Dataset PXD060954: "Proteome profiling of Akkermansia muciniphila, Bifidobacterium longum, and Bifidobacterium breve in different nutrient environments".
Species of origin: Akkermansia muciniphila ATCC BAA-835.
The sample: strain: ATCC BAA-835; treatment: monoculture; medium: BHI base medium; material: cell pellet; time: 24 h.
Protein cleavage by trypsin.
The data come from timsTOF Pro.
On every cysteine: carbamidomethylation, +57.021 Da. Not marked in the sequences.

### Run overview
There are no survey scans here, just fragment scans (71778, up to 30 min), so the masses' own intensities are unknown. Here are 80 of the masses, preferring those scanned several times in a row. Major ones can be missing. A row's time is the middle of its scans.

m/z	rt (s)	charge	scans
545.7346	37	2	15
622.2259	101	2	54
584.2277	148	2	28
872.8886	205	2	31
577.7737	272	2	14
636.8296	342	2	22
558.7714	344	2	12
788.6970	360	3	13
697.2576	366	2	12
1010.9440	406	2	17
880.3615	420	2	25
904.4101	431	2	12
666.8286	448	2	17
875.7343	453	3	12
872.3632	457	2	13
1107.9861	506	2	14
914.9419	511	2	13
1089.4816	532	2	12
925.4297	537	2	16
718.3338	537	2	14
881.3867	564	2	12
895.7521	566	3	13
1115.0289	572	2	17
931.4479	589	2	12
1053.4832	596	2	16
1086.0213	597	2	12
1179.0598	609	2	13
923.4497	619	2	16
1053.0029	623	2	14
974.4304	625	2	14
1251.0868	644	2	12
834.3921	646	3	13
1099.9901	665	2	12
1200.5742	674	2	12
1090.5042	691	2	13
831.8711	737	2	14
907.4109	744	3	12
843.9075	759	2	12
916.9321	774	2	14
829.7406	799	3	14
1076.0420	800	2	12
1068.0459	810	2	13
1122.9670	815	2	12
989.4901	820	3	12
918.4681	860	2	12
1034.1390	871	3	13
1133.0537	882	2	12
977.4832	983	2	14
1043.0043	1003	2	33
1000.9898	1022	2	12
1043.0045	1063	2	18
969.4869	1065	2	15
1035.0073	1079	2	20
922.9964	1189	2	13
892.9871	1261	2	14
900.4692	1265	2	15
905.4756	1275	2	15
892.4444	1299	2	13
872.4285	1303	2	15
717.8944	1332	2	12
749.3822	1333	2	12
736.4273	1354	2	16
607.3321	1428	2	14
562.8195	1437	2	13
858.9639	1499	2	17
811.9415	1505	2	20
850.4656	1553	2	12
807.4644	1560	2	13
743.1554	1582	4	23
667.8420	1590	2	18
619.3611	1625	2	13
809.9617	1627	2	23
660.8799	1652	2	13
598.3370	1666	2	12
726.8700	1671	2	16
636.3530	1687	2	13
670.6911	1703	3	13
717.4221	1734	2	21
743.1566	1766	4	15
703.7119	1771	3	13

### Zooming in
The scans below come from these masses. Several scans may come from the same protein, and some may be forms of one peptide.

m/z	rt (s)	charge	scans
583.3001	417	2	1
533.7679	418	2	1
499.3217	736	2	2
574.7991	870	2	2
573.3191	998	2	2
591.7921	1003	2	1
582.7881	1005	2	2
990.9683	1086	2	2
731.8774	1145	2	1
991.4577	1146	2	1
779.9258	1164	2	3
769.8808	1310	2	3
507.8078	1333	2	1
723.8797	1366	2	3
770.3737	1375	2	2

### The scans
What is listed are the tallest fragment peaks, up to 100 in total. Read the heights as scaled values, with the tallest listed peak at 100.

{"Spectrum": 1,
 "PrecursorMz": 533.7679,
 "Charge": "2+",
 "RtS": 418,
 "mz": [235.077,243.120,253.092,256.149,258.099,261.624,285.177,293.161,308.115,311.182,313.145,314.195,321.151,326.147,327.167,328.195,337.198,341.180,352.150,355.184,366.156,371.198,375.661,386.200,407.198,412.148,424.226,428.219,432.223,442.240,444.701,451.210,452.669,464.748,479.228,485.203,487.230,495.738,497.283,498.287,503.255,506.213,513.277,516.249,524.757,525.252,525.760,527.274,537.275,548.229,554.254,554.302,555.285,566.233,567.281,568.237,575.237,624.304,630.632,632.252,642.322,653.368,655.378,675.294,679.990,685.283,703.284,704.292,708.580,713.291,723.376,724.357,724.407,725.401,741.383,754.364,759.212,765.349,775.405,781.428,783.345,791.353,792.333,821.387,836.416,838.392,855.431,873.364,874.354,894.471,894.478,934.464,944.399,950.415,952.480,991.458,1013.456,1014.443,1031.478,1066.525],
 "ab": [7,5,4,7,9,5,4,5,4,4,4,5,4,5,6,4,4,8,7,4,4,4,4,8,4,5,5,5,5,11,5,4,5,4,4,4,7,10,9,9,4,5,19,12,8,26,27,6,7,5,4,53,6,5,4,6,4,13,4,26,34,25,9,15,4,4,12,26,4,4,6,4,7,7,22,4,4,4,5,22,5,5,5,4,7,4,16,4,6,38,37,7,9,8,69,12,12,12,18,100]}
ID: NPNVEAGTHK
Probability correct: 0.99
Other candidates: none found
Protein: Diaminopimelate decarboxylase (lysA, B2UQ22)
Peak labels: 442.240 is y4 | 513.277 is y5 +A | 642.322 is y6 +E | 741.383 is y7 +V | 371.198 is y7(2+) | 855.431 is y8 +N | 428.219 is y8(2+) | 952.480 is y9 +P | 326.147 is b3 +NPN | 554.254 is b5 +VE | 424.226 is y4-18 | 624.304 is y6-18 | 313.145 is y6-17(2+) | 723.376 is y7-18 | 724.357 is y7-17 | 838.392 is y8-17 | 934.464 is y9-18 | 407.198 is b4-18 | 765.349 is b8-18 | 524.757 is precursor-18(2+) | 525.252 is precursor-17(2+) | 1066.525 is precursor

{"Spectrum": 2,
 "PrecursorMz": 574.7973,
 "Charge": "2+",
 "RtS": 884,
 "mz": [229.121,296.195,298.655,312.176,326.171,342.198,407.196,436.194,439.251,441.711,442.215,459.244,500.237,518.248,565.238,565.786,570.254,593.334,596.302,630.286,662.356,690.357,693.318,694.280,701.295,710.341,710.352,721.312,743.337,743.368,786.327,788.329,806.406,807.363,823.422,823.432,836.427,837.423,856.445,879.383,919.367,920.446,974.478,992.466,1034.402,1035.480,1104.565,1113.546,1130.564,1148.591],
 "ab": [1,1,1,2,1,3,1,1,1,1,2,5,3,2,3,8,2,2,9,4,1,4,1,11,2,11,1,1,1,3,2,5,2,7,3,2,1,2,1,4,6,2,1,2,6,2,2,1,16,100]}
ID: [Gln->pyro-Glu]-QTILNHFHR
Probability correct: 0.99
Other candidates: none found
Protein: Diaminopimelate decarboxylase (lysA, B2UQ22)
Peak labels: 312.176 is y2 +HR | 459.244 is y3 +F | 596.302 is y4 +H | 298.655 is y4(2+) | 710.352 is y5 +N | 823.432 is y6 +L | 326.171 is b3 +[Gln->pyro-Glu]-QTI | 439.251 is b4 +L | 690.357 is b6 +NH | 837.423 is b7 +F | 974.478 is b8 +H | 442.215 is y3-17 | 693.318 is y5-17 | 806.406 is y6-17 | 662.356 is a6 | 565.786 is precursor-18(2+) | 1148.591 is precursor

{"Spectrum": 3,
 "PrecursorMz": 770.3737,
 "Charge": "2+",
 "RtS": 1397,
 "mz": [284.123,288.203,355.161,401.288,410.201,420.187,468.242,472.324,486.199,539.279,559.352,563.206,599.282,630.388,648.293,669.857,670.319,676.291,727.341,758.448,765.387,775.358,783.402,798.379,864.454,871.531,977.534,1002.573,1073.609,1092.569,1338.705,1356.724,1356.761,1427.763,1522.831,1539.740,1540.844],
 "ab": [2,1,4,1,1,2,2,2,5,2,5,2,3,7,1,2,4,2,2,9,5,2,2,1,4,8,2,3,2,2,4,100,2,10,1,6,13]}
ID: N[Deamidated]GAGFDIVSGGELFR
Probability correct: 0.80
Other candidates: none found
Protein: Diaminopimelate decarboxylase (lysA, B2UQ22), if the peptide is right
Peak labels: 765.387 is y7 | 864.454 is y8 +V | 977.534 is y9 +I | 1092.569 is y10 +D | 563.206 is b6 | 676.291 is b7 +I | 775.358 is b8 +V | 648.293 is a7 | 1539.740 is precursor

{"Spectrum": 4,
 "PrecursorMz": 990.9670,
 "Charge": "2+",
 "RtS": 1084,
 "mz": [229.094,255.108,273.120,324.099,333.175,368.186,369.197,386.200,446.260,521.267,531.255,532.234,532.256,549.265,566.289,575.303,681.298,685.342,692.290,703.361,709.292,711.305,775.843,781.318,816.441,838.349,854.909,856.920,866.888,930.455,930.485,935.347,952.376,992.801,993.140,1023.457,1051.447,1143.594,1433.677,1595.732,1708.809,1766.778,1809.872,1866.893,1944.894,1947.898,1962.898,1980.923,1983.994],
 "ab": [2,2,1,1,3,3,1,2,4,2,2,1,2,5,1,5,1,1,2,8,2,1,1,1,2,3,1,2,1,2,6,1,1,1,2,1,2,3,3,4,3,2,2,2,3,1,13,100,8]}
ID: NGTLYCENVNLQELADK
Probability correct: 0.99
Other candidates: none found
Protein: Diaminopimelate decarboxylase (lysA, B2UQ22)
Peak labels: 333.175 is y3 +ADK | 446.260 is y4 +L | 575.303 is y5 +E | 703.361 is y6 +Q | 816.441 is y7 +L | 930.485 is y8 +N | 1143.594 is y10 +NV | 1595.732 is y13 +YCE | 1708.809 is y14 +L | 854.909 is y14(2+) | 1809.872 is y15 +T | 1866.893 is y16 +G | 273.120 is b3 +NGT | 386.200 is b4 +L | 549.265 is b5 +Y | 709.292 is b6 +C | 838.349 is b7 +E | 952.376 is b8 +N | 1051.447 is b9 +V | 685.342 is y6-18 | 255.108 is b3-18 | 368.186 is b4-18 | 531.255 is b5-18 | 532.234 is b5-17 | 935.347 is b8-17 | 521.267 is a5 | 681.298 is a6 | 1023.457 is a9 | 1980.923 is precursor

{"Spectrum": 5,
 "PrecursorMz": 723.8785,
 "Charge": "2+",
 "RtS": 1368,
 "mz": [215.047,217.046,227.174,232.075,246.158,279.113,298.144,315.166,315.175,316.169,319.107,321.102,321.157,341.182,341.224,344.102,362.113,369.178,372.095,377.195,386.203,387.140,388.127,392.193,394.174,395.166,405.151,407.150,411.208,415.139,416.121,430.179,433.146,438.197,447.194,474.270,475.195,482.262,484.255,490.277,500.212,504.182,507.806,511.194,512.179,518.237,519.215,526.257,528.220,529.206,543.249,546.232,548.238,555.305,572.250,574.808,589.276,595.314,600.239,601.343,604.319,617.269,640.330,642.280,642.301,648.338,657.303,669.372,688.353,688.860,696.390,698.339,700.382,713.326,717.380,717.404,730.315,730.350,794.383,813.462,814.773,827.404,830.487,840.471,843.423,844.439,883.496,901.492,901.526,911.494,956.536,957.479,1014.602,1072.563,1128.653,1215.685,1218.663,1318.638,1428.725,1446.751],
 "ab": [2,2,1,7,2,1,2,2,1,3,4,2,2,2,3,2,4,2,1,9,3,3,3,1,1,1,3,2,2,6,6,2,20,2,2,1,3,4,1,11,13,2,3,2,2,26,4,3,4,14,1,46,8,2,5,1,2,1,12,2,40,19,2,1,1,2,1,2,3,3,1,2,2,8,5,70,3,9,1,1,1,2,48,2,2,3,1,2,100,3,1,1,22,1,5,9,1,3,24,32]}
ID: ACSNIAILNLMAR
Probability correct: 0.99
Other candidates: none found
Protein: Diaminopimelate decarboxylase (lysA, B2UQ22)
Peak labels: 246.158 is y2 +AR | 377.195 is y3 +M | 490.277 is y4 +L | 604.319 is y5 +N | 717.404 is y6 +L | 830.487 is y7 +I | 901.526 is y8 +A | 1014.602 is y9 +I | 507.806 is y9(2+) | 1128.653 is y10 +N | 1215.685 is y11 +S | 688.353 is y12(2+) +C | 232.075 is b2 +AC | 319.107 is b3 +S | 433.146 is b4 +N | 546.232 is b5 +I | 617.269 is b6 +A | 730.350 is b7 +I | 843.423 is b8 +L | 957.479 is b9 +N | 700.382 is y6-17 | 813.462 is y7-17 | 415.139 is b4-18 | 416.121 is b4-17 | 528.220 is b5-18 | 529.206 is b5-17 | 600.239 is b6-17 | 713.326 is b7-17 | 405.151 is a4 | 518.237 is a5 | 589.276 is a6 | 1446.751 is precursor | 227.174 is int IL | 315.166 is int SNI | 316.169 is int LMA | 344.102 is int CSN-18 | 362.113 is int CSN | 386.203 is int SNIA | 475.195 is int CSNI | 688.860 is y12(2+)+i

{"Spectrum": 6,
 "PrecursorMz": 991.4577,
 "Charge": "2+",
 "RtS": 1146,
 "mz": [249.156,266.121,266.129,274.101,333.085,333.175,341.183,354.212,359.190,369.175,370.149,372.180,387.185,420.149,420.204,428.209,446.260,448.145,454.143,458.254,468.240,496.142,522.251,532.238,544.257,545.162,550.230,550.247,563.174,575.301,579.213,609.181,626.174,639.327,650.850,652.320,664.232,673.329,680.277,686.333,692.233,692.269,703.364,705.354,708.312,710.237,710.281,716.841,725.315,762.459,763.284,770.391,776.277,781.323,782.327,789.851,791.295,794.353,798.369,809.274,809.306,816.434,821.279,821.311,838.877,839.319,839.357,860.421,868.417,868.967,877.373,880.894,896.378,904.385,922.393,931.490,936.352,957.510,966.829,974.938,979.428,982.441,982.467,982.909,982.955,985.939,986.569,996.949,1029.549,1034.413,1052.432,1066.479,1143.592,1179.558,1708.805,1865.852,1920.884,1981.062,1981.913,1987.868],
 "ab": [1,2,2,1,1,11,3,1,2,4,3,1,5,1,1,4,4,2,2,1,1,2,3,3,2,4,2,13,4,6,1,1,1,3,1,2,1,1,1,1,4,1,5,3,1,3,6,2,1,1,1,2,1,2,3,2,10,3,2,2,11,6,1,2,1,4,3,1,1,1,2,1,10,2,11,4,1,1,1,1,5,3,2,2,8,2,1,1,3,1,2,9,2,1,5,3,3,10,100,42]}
Relative to scan 4, this peptide measures about 0.98 Da heavier. Shared peaks include scan 4's y3, y4, y5, y6, y7, y10 and y14. Shifted by that mass: scan 4's b3 to 274.101, b4 to 387.185, b5 to 550.247, b6 to 710.281, b7 to 839.319.
ID: N[Deamidated]GTLYCENVNLQELADK
Probability correct: 0.99
Other candidates: none found
Protein: Diaminopimelate decarboxylase (lysA, B2UQ22)
Peak labels: 333.175 is y3 +ADK | 446.260 is y4 +L | 575.301 is y5 +E | 703.364 is y6 +Q | 816.434 is y7 +L | 1029.549 is y9 +VN | 1143.592 is y10 +N | 716.841 is y12(2+) +CE | 798.369 is y13(2+) +Y | 1708.805 is y14 +L | 274.101 is b3 +N[Deamidated]GT | 387.185 is b4 +L | 550.247 is b5 +Y | 710.281 is b6 +C | 839.319 is b7 +E | 1052.432 is b9 +NV | 686.333 is y6-17 | 708.312 is y12-17(2+) | 789.851 is y13-17(2+) | 369.175 is b4-18 | 532.238 is b5-18 | 692.269 is b6-18 | 821.311 is b7-18 | 1034.413 is b9-18 | 359.190 is a4 | 522.251 is a5 | 982.467 is precursor-18(2+) | 982.955 is precursor-17(2+) | 1981.913 is precursor

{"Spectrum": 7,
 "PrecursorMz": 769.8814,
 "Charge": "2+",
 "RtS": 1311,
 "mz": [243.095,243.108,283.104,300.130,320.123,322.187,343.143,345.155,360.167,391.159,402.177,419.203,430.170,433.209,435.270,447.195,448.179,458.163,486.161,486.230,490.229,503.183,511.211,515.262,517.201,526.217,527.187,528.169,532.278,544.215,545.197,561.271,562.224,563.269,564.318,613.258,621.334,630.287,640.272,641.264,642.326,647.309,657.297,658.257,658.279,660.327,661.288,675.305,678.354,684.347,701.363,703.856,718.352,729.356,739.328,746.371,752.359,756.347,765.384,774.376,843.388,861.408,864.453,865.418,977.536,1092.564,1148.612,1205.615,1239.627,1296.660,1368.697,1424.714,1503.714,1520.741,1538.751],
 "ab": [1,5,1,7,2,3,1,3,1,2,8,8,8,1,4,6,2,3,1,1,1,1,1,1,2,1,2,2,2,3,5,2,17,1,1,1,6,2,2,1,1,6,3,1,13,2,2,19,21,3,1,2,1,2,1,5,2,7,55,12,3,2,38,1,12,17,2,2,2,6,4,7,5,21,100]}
ID: NGAGFDIVSGGELFR
Probability correct: 0.99
Other candidates: none found
Protein: Diaminopimelate decarboxylase (lysA, B2UQ22)
Peak labels: 322.187 is y2 +FR | 435.270 is y3 +L | 564.318 is y4 +E | 621.334 is y5 +G | 678.354 is y6 +G | 765.384 is y7 +S | 864.453 is y8 +V | 977.536 is y9 +I | 1092.564 is y10 +D | 1239.627 is y11 +F | 1296.660 is y12 +G | 684.347 is y13(2+) +A | 1424.714 is y14 +G | 243.108 is b3 +NGA | 300.130 is b4 +G | 447.195 is b5 +F | 562.224 is b6 +D | 675.305 is b7 +I | 774.376 is b8 +V | 861.408 is b9 +S | 703.856 is y14-18(2+) | 283.104 is b4-17 | 430.170 is b5-17 | 544.215 is b6-18 | 545.197 is b6-17 | 657.297 is b7-18 | 658.279 is b7-17 | 843.388 is b9-18 | 419.203 is a5 | 647.309 is a7 | 1538.751 is precursor | 320.123 is int GFD | 391.159 is int AGFD | 433.209 is int GFDI

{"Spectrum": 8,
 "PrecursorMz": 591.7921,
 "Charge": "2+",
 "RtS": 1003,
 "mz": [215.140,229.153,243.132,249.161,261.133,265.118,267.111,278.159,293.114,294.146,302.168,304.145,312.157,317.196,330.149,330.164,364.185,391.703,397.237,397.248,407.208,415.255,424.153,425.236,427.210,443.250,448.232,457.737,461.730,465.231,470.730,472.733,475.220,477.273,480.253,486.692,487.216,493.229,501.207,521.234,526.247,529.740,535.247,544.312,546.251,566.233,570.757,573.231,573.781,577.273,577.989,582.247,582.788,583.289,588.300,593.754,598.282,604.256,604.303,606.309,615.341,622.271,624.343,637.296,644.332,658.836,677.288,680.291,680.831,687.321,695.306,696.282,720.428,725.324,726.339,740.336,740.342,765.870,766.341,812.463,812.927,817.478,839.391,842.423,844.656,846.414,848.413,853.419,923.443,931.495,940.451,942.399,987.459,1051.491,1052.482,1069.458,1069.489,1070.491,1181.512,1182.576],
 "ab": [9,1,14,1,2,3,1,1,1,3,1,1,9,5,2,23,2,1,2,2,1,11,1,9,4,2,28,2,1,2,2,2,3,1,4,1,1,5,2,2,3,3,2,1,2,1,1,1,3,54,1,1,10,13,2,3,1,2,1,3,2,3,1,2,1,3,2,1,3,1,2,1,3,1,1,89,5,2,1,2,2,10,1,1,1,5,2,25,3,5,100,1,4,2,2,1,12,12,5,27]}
ID: IESLYEMAAR
Probability correct: 0.99
Other candidates: none found
Protein: Diaminopimelate decarboxylase (lysA, B2UQ22)
Peak labels: 317.196 is y3 +AAR | 448.232 is y4 +M | 577.273 is y5 +E | 740.342 is y6 +Y | 853.419 is y7 +L | 427.210 is y7(2+) | 940.451 is y8 +S | 470.730 is y8(2+) | 1069.489 is y9 +E | 535.247 is y9(2+) | 243.132 is b2 +IE | 330.164 is b3 +S | 443.250 is b4 +L | 606.309 is b5 +Y | 461.730 is y8-18(2+) | 1051.491 is y9-18 | 1052.482 is y9-17 | 526.247 is y9-18(2+) | 312.157 is b3-18 | 425.236 is b4-18 | 588.300 is b5-18 | 215.140 is a2 | 302.168 is a3 | 415.255 is a4 | 582.788 is precursor-18(2+) | 583.289 is precursor-17(2+) | 1182.576 is precursor | 265.118 is int YE-28 | 293.114 is int YE | 364.185 is int SLY | 424.153 is int YEM | 493.229 is int ESLY | 1070.491 is y9+i

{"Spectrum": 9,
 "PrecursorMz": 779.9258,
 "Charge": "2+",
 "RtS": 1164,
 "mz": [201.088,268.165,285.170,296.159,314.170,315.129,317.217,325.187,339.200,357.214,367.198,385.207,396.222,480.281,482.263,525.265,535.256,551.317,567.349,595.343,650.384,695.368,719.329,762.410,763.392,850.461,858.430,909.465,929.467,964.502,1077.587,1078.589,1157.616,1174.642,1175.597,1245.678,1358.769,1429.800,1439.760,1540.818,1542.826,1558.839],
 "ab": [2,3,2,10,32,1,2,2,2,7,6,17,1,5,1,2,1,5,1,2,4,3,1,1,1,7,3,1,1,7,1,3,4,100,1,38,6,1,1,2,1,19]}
ID: EALAPLNAEVAYAVK
Probability correct: 0.99
Other candidates: none found
Protein: Diaminopimelate decarboxylase (lysA, B2UQ22)
Peak labels: 317.217 is y3 +AVK | 480.281 is y4 +Y | 551.317 is y5 +A | 650.384 is y6 +V | 850.461 is y8 +AE | 964.502 is y9 +N | 1077.587 is y10 +L | 1174.642 is y11 +P | 1245.678 is y12 +A | 1358.769 is y13 +L | 1429.800 is y14 +A | 201.088 is b2 +EA | 314.170 is b3 +L | 385.207 is b4 +A | 482.263 is b5 +P | 595.343 is b6 +L | 909.465 is b9 +NAE | 1157.616 is y11-17 | 296.159 is b3-18 | 367.198 is b4-18 | 762.410 is b8-18 | 763.392 is b8-17 | 357.214 is a4 | 567.349 is a6 | 1558.839 is precursor | 315.129 is int NAE | 325.187 is int PLN | 396.222 is int APLN | 525.265 is int PLNAE

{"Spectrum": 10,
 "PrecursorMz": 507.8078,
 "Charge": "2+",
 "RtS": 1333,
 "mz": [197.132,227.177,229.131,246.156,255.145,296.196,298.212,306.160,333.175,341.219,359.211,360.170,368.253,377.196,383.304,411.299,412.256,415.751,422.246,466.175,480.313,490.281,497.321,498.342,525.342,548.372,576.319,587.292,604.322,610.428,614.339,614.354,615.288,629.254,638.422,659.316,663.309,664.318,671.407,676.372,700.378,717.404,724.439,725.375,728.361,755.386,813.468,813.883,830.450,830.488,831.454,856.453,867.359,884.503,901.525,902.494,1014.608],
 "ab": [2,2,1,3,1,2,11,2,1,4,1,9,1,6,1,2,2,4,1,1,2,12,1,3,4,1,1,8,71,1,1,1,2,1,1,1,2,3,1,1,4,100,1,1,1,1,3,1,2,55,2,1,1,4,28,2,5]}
Against scan 5, this peptide measures about 432.14 Da lighter. Recurring here: scan 5's y2, y3, y4, y5, y6, y7 and y8. Moved by the same mass: scan 5's b7 to 298.212 (b3 here), b9 to 525.342 (b5 here).
ID: IAILNLMAR
Probability correct: 0.99
Other candidates: none found
Protein: Diaminopimelate decarboxylase (lysA, B2UQ22)
Peak labels: 246.156 is y2 +AR | 377.196 is y3 +M | 490.281 is y4 +L | 604.322 is y5 +N | 717.404 is y6 +L | 359.211 is y6(2+) | 830.488 is y7 +I | 415.751 is y7(2+) | 901.525 is y8 +A | 298.212 is b3 +IAI | 411.299 is b4 +L | 525.342 is b5 +N | 638.422 is b6 +L | 229.131 is y2-17 | 360.170 is y3-17 | 587.292 is y5-17 | 700.378 is y6-17 | 813.468 is y7-17 | 884.503 is y8-17 | 383.304 is a4 | 610.428 is a6 | 1014.608 is precursor | 227.177 is int IL | 341.219 is int ILN | 412.256 is int AILN

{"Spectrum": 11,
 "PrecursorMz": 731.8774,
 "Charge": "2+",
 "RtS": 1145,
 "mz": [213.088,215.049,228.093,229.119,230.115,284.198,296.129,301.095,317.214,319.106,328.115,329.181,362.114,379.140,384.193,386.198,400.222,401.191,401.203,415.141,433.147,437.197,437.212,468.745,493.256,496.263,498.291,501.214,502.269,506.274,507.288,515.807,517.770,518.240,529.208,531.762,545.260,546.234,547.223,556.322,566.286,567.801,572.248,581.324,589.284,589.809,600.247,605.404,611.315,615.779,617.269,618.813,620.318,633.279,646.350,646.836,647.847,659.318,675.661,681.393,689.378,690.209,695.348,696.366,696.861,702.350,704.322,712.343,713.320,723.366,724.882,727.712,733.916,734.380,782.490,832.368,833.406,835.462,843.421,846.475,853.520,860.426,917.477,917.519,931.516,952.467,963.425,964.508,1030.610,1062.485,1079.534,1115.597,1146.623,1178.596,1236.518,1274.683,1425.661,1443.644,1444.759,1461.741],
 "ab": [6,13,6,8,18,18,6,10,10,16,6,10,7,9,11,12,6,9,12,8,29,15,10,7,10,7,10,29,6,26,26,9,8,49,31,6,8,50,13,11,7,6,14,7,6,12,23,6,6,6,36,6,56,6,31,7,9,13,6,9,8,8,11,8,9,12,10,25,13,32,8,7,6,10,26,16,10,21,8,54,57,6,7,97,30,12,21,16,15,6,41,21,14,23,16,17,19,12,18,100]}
Relative to scan 5, the neutral mass is about 16.00 Da heavier. The peaks in common include that scan's b3, b4, b5 and b6. Shifted by that mass: scan 5's y4 to 506.274, y5 to 620.318, y7 to 846.475, y8 to 917.519, y9 to 1030.610.
ID: ACSNIAILNLM[Oxidation]AR
Probability correct: 0.99
Other candidates: none found
Protein: Diaminopimelate decarboxylase (lysA, B2UQ22)
Peak labels: 506.274 is y4 | 620.318 is y5 +N | 846.475 is y7 +IL | 917.519 is y8 +A | 1030.610 is y9 +I | 515.807 is y9(2+) | 696.366 is y12(2+) +CSN | 319.106 is b3 +ACS | 433.147 is b4 +N | 546.234 is b5 +I | 617.269 is b6 +A | 556.322 is y5-64 | 782.490 is y7-64 | 853.520 is y8-64 | 507.288 is y9-17(2+) | 301.095 is b3-18 | 415.141 is b4-18 | 529.208 is b5-17 | 600.247 is b6-17 | 712.343 is b7-18 | 713.320 is b7-17 | 518.240 is a5 | 723.366 is precursor-17(2+) | 362.114 is int CSN | 696.861 is y12(2+)+i
Likely also present: DLATVMQAAEEER/2 at m/z 731.84, with 229.119 is b2 | 401.203 is b4 | 633.279 is y5 | 704.322 is y6 | 1062.485 is y9

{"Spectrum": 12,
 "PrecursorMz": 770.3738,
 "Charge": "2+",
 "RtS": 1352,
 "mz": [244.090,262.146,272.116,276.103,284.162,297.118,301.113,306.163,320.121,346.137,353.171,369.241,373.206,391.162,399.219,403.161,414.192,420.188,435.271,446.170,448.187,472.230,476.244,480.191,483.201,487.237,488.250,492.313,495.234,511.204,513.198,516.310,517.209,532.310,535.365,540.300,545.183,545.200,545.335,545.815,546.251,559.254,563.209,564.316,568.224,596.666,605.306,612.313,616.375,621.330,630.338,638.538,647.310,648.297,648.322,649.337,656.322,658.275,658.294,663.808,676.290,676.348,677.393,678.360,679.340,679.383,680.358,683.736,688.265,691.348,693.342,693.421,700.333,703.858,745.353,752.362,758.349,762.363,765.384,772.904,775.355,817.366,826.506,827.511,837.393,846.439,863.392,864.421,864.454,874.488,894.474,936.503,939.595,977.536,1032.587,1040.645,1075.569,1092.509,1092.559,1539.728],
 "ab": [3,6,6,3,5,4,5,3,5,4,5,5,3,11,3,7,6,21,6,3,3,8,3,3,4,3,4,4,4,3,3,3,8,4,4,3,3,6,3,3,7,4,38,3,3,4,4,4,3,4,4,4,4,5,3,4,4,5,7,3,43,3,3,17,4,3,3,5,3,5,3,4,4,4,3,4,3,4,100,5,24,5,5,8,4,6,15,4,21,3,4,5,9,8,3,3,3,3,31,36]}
Compared with scan 7, the neutral mass is about 0.98 Da heavier. Recurring here: that scan's y3, y4, y5, y6, y7, y8, y9 and y10. Moved by the same mass: that scan's b3 to 244.090, b4 to 301.113, b5 to 448.187, b6 to 563.209, b7 to 676.290.
ID: N[Deamidated]GAGFDIVSGGELFR
Probability correct: 0.99
Other candidates: none found
Protein: Diaminopimelate decarboxylase (lysA, B2UQ22)
Peak labels: 435.271 is y3 +LFR | 564.316 is y4 +E | 621.330 is y5 +G | 678.360 is y6 +G | 765.384 is y7 +S | 864.454 is y8 +V | 977.536 is y9 +I | 1092.559 is y10 +D | 244.090 is b3 +N[Deamidated]GA | 301.113 is b4 +G | 448.187 is b5 +F | 563.209 is b6 +D | 676.290 is b7 +I | 775.355 is b8 +V | 846.439 is y8-18 | 703.858 is y14-18(2+) | 545.200 is b6-18 | 658.275 is b7-18 | 420.188 is a5 | 648.297 is a7 | 1539.728 is precursor | 320.121 is int GFD | 391.162 is int AGFD

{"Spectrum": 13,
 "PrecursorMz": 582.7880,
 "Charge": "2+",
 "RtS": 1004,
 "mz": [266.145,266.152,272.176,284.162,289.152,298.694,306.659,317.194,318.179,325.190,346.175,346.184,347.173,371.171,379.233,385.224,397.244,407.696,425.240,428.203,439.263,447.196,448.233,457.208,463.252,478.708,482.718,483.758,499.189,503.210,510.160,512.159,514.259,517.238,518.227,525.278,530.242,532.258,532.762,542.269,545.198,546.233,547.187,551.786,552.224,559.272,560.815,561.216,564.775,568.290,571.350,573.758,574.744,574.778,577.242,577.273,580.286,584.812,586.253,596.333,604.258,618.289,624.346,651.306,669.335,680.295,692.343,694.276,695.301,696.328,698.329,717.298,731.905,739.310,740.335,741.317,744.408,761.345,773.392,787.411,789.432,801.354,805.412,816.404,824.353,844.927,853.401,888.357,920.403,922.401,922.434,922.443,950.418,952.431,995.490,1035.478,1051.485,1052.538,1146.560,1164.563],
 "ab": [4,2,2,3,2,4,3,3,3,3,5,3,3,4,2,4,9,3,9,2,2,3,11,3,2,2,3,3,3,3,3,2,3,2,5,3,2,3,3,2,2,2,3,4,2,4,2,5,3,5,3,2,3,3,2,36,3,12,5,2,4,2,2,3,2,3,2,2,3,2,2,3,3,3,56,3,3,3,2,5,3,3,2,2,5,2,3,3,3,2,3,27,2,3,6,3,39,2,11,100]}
Compared with scan 8, this peptide measures about 18.01 Da lighter. Shared peaks include scan 8's y3, y4, y5 and y6. Moved by the same mass: scan 8's b4 to 425.240, y8 to 922.443, y9 to 1051.485.
ID: IES[Dehydrated]LYEMAAR
Probability correct: 0.85
Other candidates: none found
Protein: Diaminopimelate decarboxylase (lysA, B2UQ22)
Peak labels: 317.194 is y3 +AAR | 448.233 is y4 +M | 577.273 is y5 +E | 740.335 is y6 +Y | 922.443 is y8 +S[Dehydrated]L | 1051.485 is y9 +E | 425.240 is b4 | 559.272 is y5-18 | 517.238 is y9-18(2+) | 284.162 is a3 | 397.244 is a4 | 1164.563 is precursor | 346.175 is int S[Dehydrated]LY

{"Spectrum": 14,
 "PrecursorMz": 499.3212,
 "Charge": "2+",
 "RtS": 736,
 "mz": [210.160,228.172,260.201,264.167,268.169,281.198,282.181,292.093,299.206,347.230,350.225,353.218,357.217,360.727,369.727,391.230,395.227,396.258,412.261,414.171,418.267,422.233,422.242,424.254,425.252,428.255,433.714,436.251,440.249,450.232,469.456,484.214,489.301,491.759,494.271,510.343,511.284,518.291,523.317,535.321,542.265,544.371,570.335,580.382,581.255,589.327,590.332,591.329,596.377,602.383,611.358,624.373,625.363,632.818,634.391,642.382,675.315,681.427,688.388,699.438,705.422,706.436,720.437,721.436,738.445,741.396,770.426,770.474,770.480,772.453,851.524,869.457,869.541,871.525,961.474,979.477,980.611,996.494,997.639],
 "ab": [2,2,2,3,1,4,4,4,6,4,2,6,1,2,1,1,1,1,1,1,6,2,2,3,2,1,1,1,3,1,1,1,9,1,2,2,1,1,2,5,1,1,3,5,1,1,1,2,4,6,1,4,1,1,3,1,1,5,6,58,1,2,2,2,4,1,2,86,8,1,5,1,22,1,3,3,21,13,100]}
ID: KVAPLAASLK
Probability correct: 0.99
Other candidates: none found
Protein: Diaminopimelate decarboxylase (lysA, B2UQ22)
Peak labels: 260.201 is y2 +LK | 347.230 is y3 +S | 418.267 is y4 +A | 489.301 is y5 +A | 602.383 is y6 +L | 699.438 is y7 +P | 350.225 is y7(2+) | 770.480 is y8 +A | 869.541 is y9 +V | 228.172 is b2 +KV | 299.206 is b3 +A | 396.258 is b4 +P | 580.382 is b6 +LA | 738.445 is b8 +AS | 369.727 is b8(2+) | 851.524 is b9 +L | 681.427 is y7-18 | 210.160 is b2-18 | 281.198 is b3-18 | 282.181 is b3-17 | 634.391 is b7-17 | 720.437 is b8-18 | 721.436 is b8-17 | 360.727 is b8-18(2+) | 997.639 is precursor | 353.218 is int APLA | 440.249 is int PLAAS

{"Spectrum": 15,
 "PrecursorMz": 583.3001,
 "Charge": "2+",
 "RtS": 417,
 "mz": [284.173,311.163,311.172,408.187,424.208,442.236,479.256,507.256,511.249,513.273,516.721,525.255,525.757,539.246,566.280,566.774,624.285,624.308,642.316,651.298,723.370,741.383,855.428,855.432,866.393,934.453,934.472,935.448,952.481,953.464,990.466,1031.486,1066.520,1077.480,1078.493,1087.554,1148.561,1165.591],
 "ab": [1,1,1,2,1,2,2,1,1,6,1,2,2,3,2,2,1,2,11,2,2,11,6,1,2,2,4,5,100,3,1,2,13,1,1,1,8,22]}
Relative to scan 1, this peptide measures about 99.06 Da heavier. Recurring here: scan 1's y4, y5, y6, y7, y8 and y9.
ID: VNPNVEAGTHK
Probability correct: 0.99
Other candidates: none found
Protein: Diaminopimelate decarboxylase (lysA, B2UQ22)
Peak labels: 284.173 is y2 +HK | 442.236 is y4 +GT | 513.273 is y5 +A | 642.316 is y6 +E | 741.383 is y7 +V | 855.432 is y8 +N | 952.481 is y9 +P | 1066.520 is y10 +N | 311.172 is b3 +VNP | 624.308 is y6-18 | 723.370 is y7-18 | 934.472 is y9-18 | 935.448 is y9-17 | 525.255 is y10-17(2+) | 408.187 is b4-17 | 507.256 is b5-17 | 1165.591 is precursor | 511.249 is int PNVEA | 525.757 is y10-17(2+)+i

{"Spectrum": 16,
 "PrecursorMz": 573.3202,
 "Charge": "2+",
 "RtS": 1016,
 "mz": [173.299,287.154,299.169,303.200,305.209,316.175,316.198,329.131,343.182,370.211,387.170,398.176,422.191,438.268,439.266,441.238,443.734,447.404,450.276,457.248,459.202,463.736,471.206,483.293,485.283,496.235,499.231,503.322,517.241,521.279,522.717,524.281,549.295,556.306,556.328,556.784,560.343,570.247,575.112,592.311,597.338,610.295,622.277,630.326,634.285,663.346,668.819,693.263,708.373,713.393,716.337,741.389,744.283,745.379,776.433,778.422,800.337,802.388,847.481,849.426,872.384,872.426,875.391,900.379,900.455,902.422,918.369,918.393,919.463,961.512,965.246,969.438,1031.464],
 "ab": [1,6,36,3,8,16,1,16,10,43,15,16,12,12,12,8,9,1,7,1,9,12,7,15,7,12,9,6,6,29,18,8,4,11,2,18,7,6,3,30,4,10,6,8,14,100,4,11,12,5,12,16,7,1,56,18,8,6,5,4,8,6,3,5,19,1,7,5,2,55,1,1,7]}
ID: AINAIAASMGVK
Probability correct: 0.99
Other candidates: none found
Protein: Diaminopimelate decarboxylase (lysA, B2UQ22)
Peak labels: 303.200 is y3 +GVK | 521.279 is y5 +SM | 592.311 is y6 +A | 663.346 is y7 +A | 776.433 is y8 +I | 847.481 is y9 +A | 961.512 is y10 +N | 299.169 is b3 +AIN | 370.211 is b4 +A | 483.293 is b5 +I | 900.455 is b10

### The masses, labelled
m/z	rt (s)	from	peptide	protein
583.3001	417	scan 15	VNPNVEAGTHK	lysA
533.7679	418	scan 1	NPNVEAGTHK	lysA
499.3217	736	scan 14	KVAPLAASLK	lysA
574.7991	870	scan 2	[Gln->pyro-Glu]-QTILNHFHR	lysA
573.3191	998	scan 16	AINAIAASMGVK	lysA
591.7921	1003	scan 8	IESLYEMAAR	lysA
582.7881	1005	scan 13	IES[Dehydrated]LYEMAAR	lysA
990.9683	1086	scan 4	NGTLYCENVNLQELADK	lysA
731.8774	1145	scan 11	ACSNIAILNLM[Oxidation]AR	lysA
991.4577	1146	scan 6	N[Deamidated]GTLYCENVNLQELADK	lysA
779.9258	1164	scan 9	EALAPLNAEVAYAVK	lysA
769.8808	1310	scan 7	NGAGFDIVSGGELFR	lysA
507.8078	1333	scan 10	IAILNLMAR	lysA
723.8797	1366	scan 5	ACSNIAILNLMAR	lysA
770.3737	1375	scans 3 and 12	N[Deamidated]GAGFDIVSGGELFR	lysA

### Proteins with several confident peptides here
- Scans 1, 2, 4, 5, 6, 7, 8, 9, 10, 11, 12, 13, 14, 15 and 16: 11 peptides of Diaminopimelate decarboxylase (lysA, B2UQ22). These scans cover residues 8-24, 35-43, 46-88, 132-143, 150-160, 178-187 and 217-226 of its 429 residues. Scan 3 may belong here too.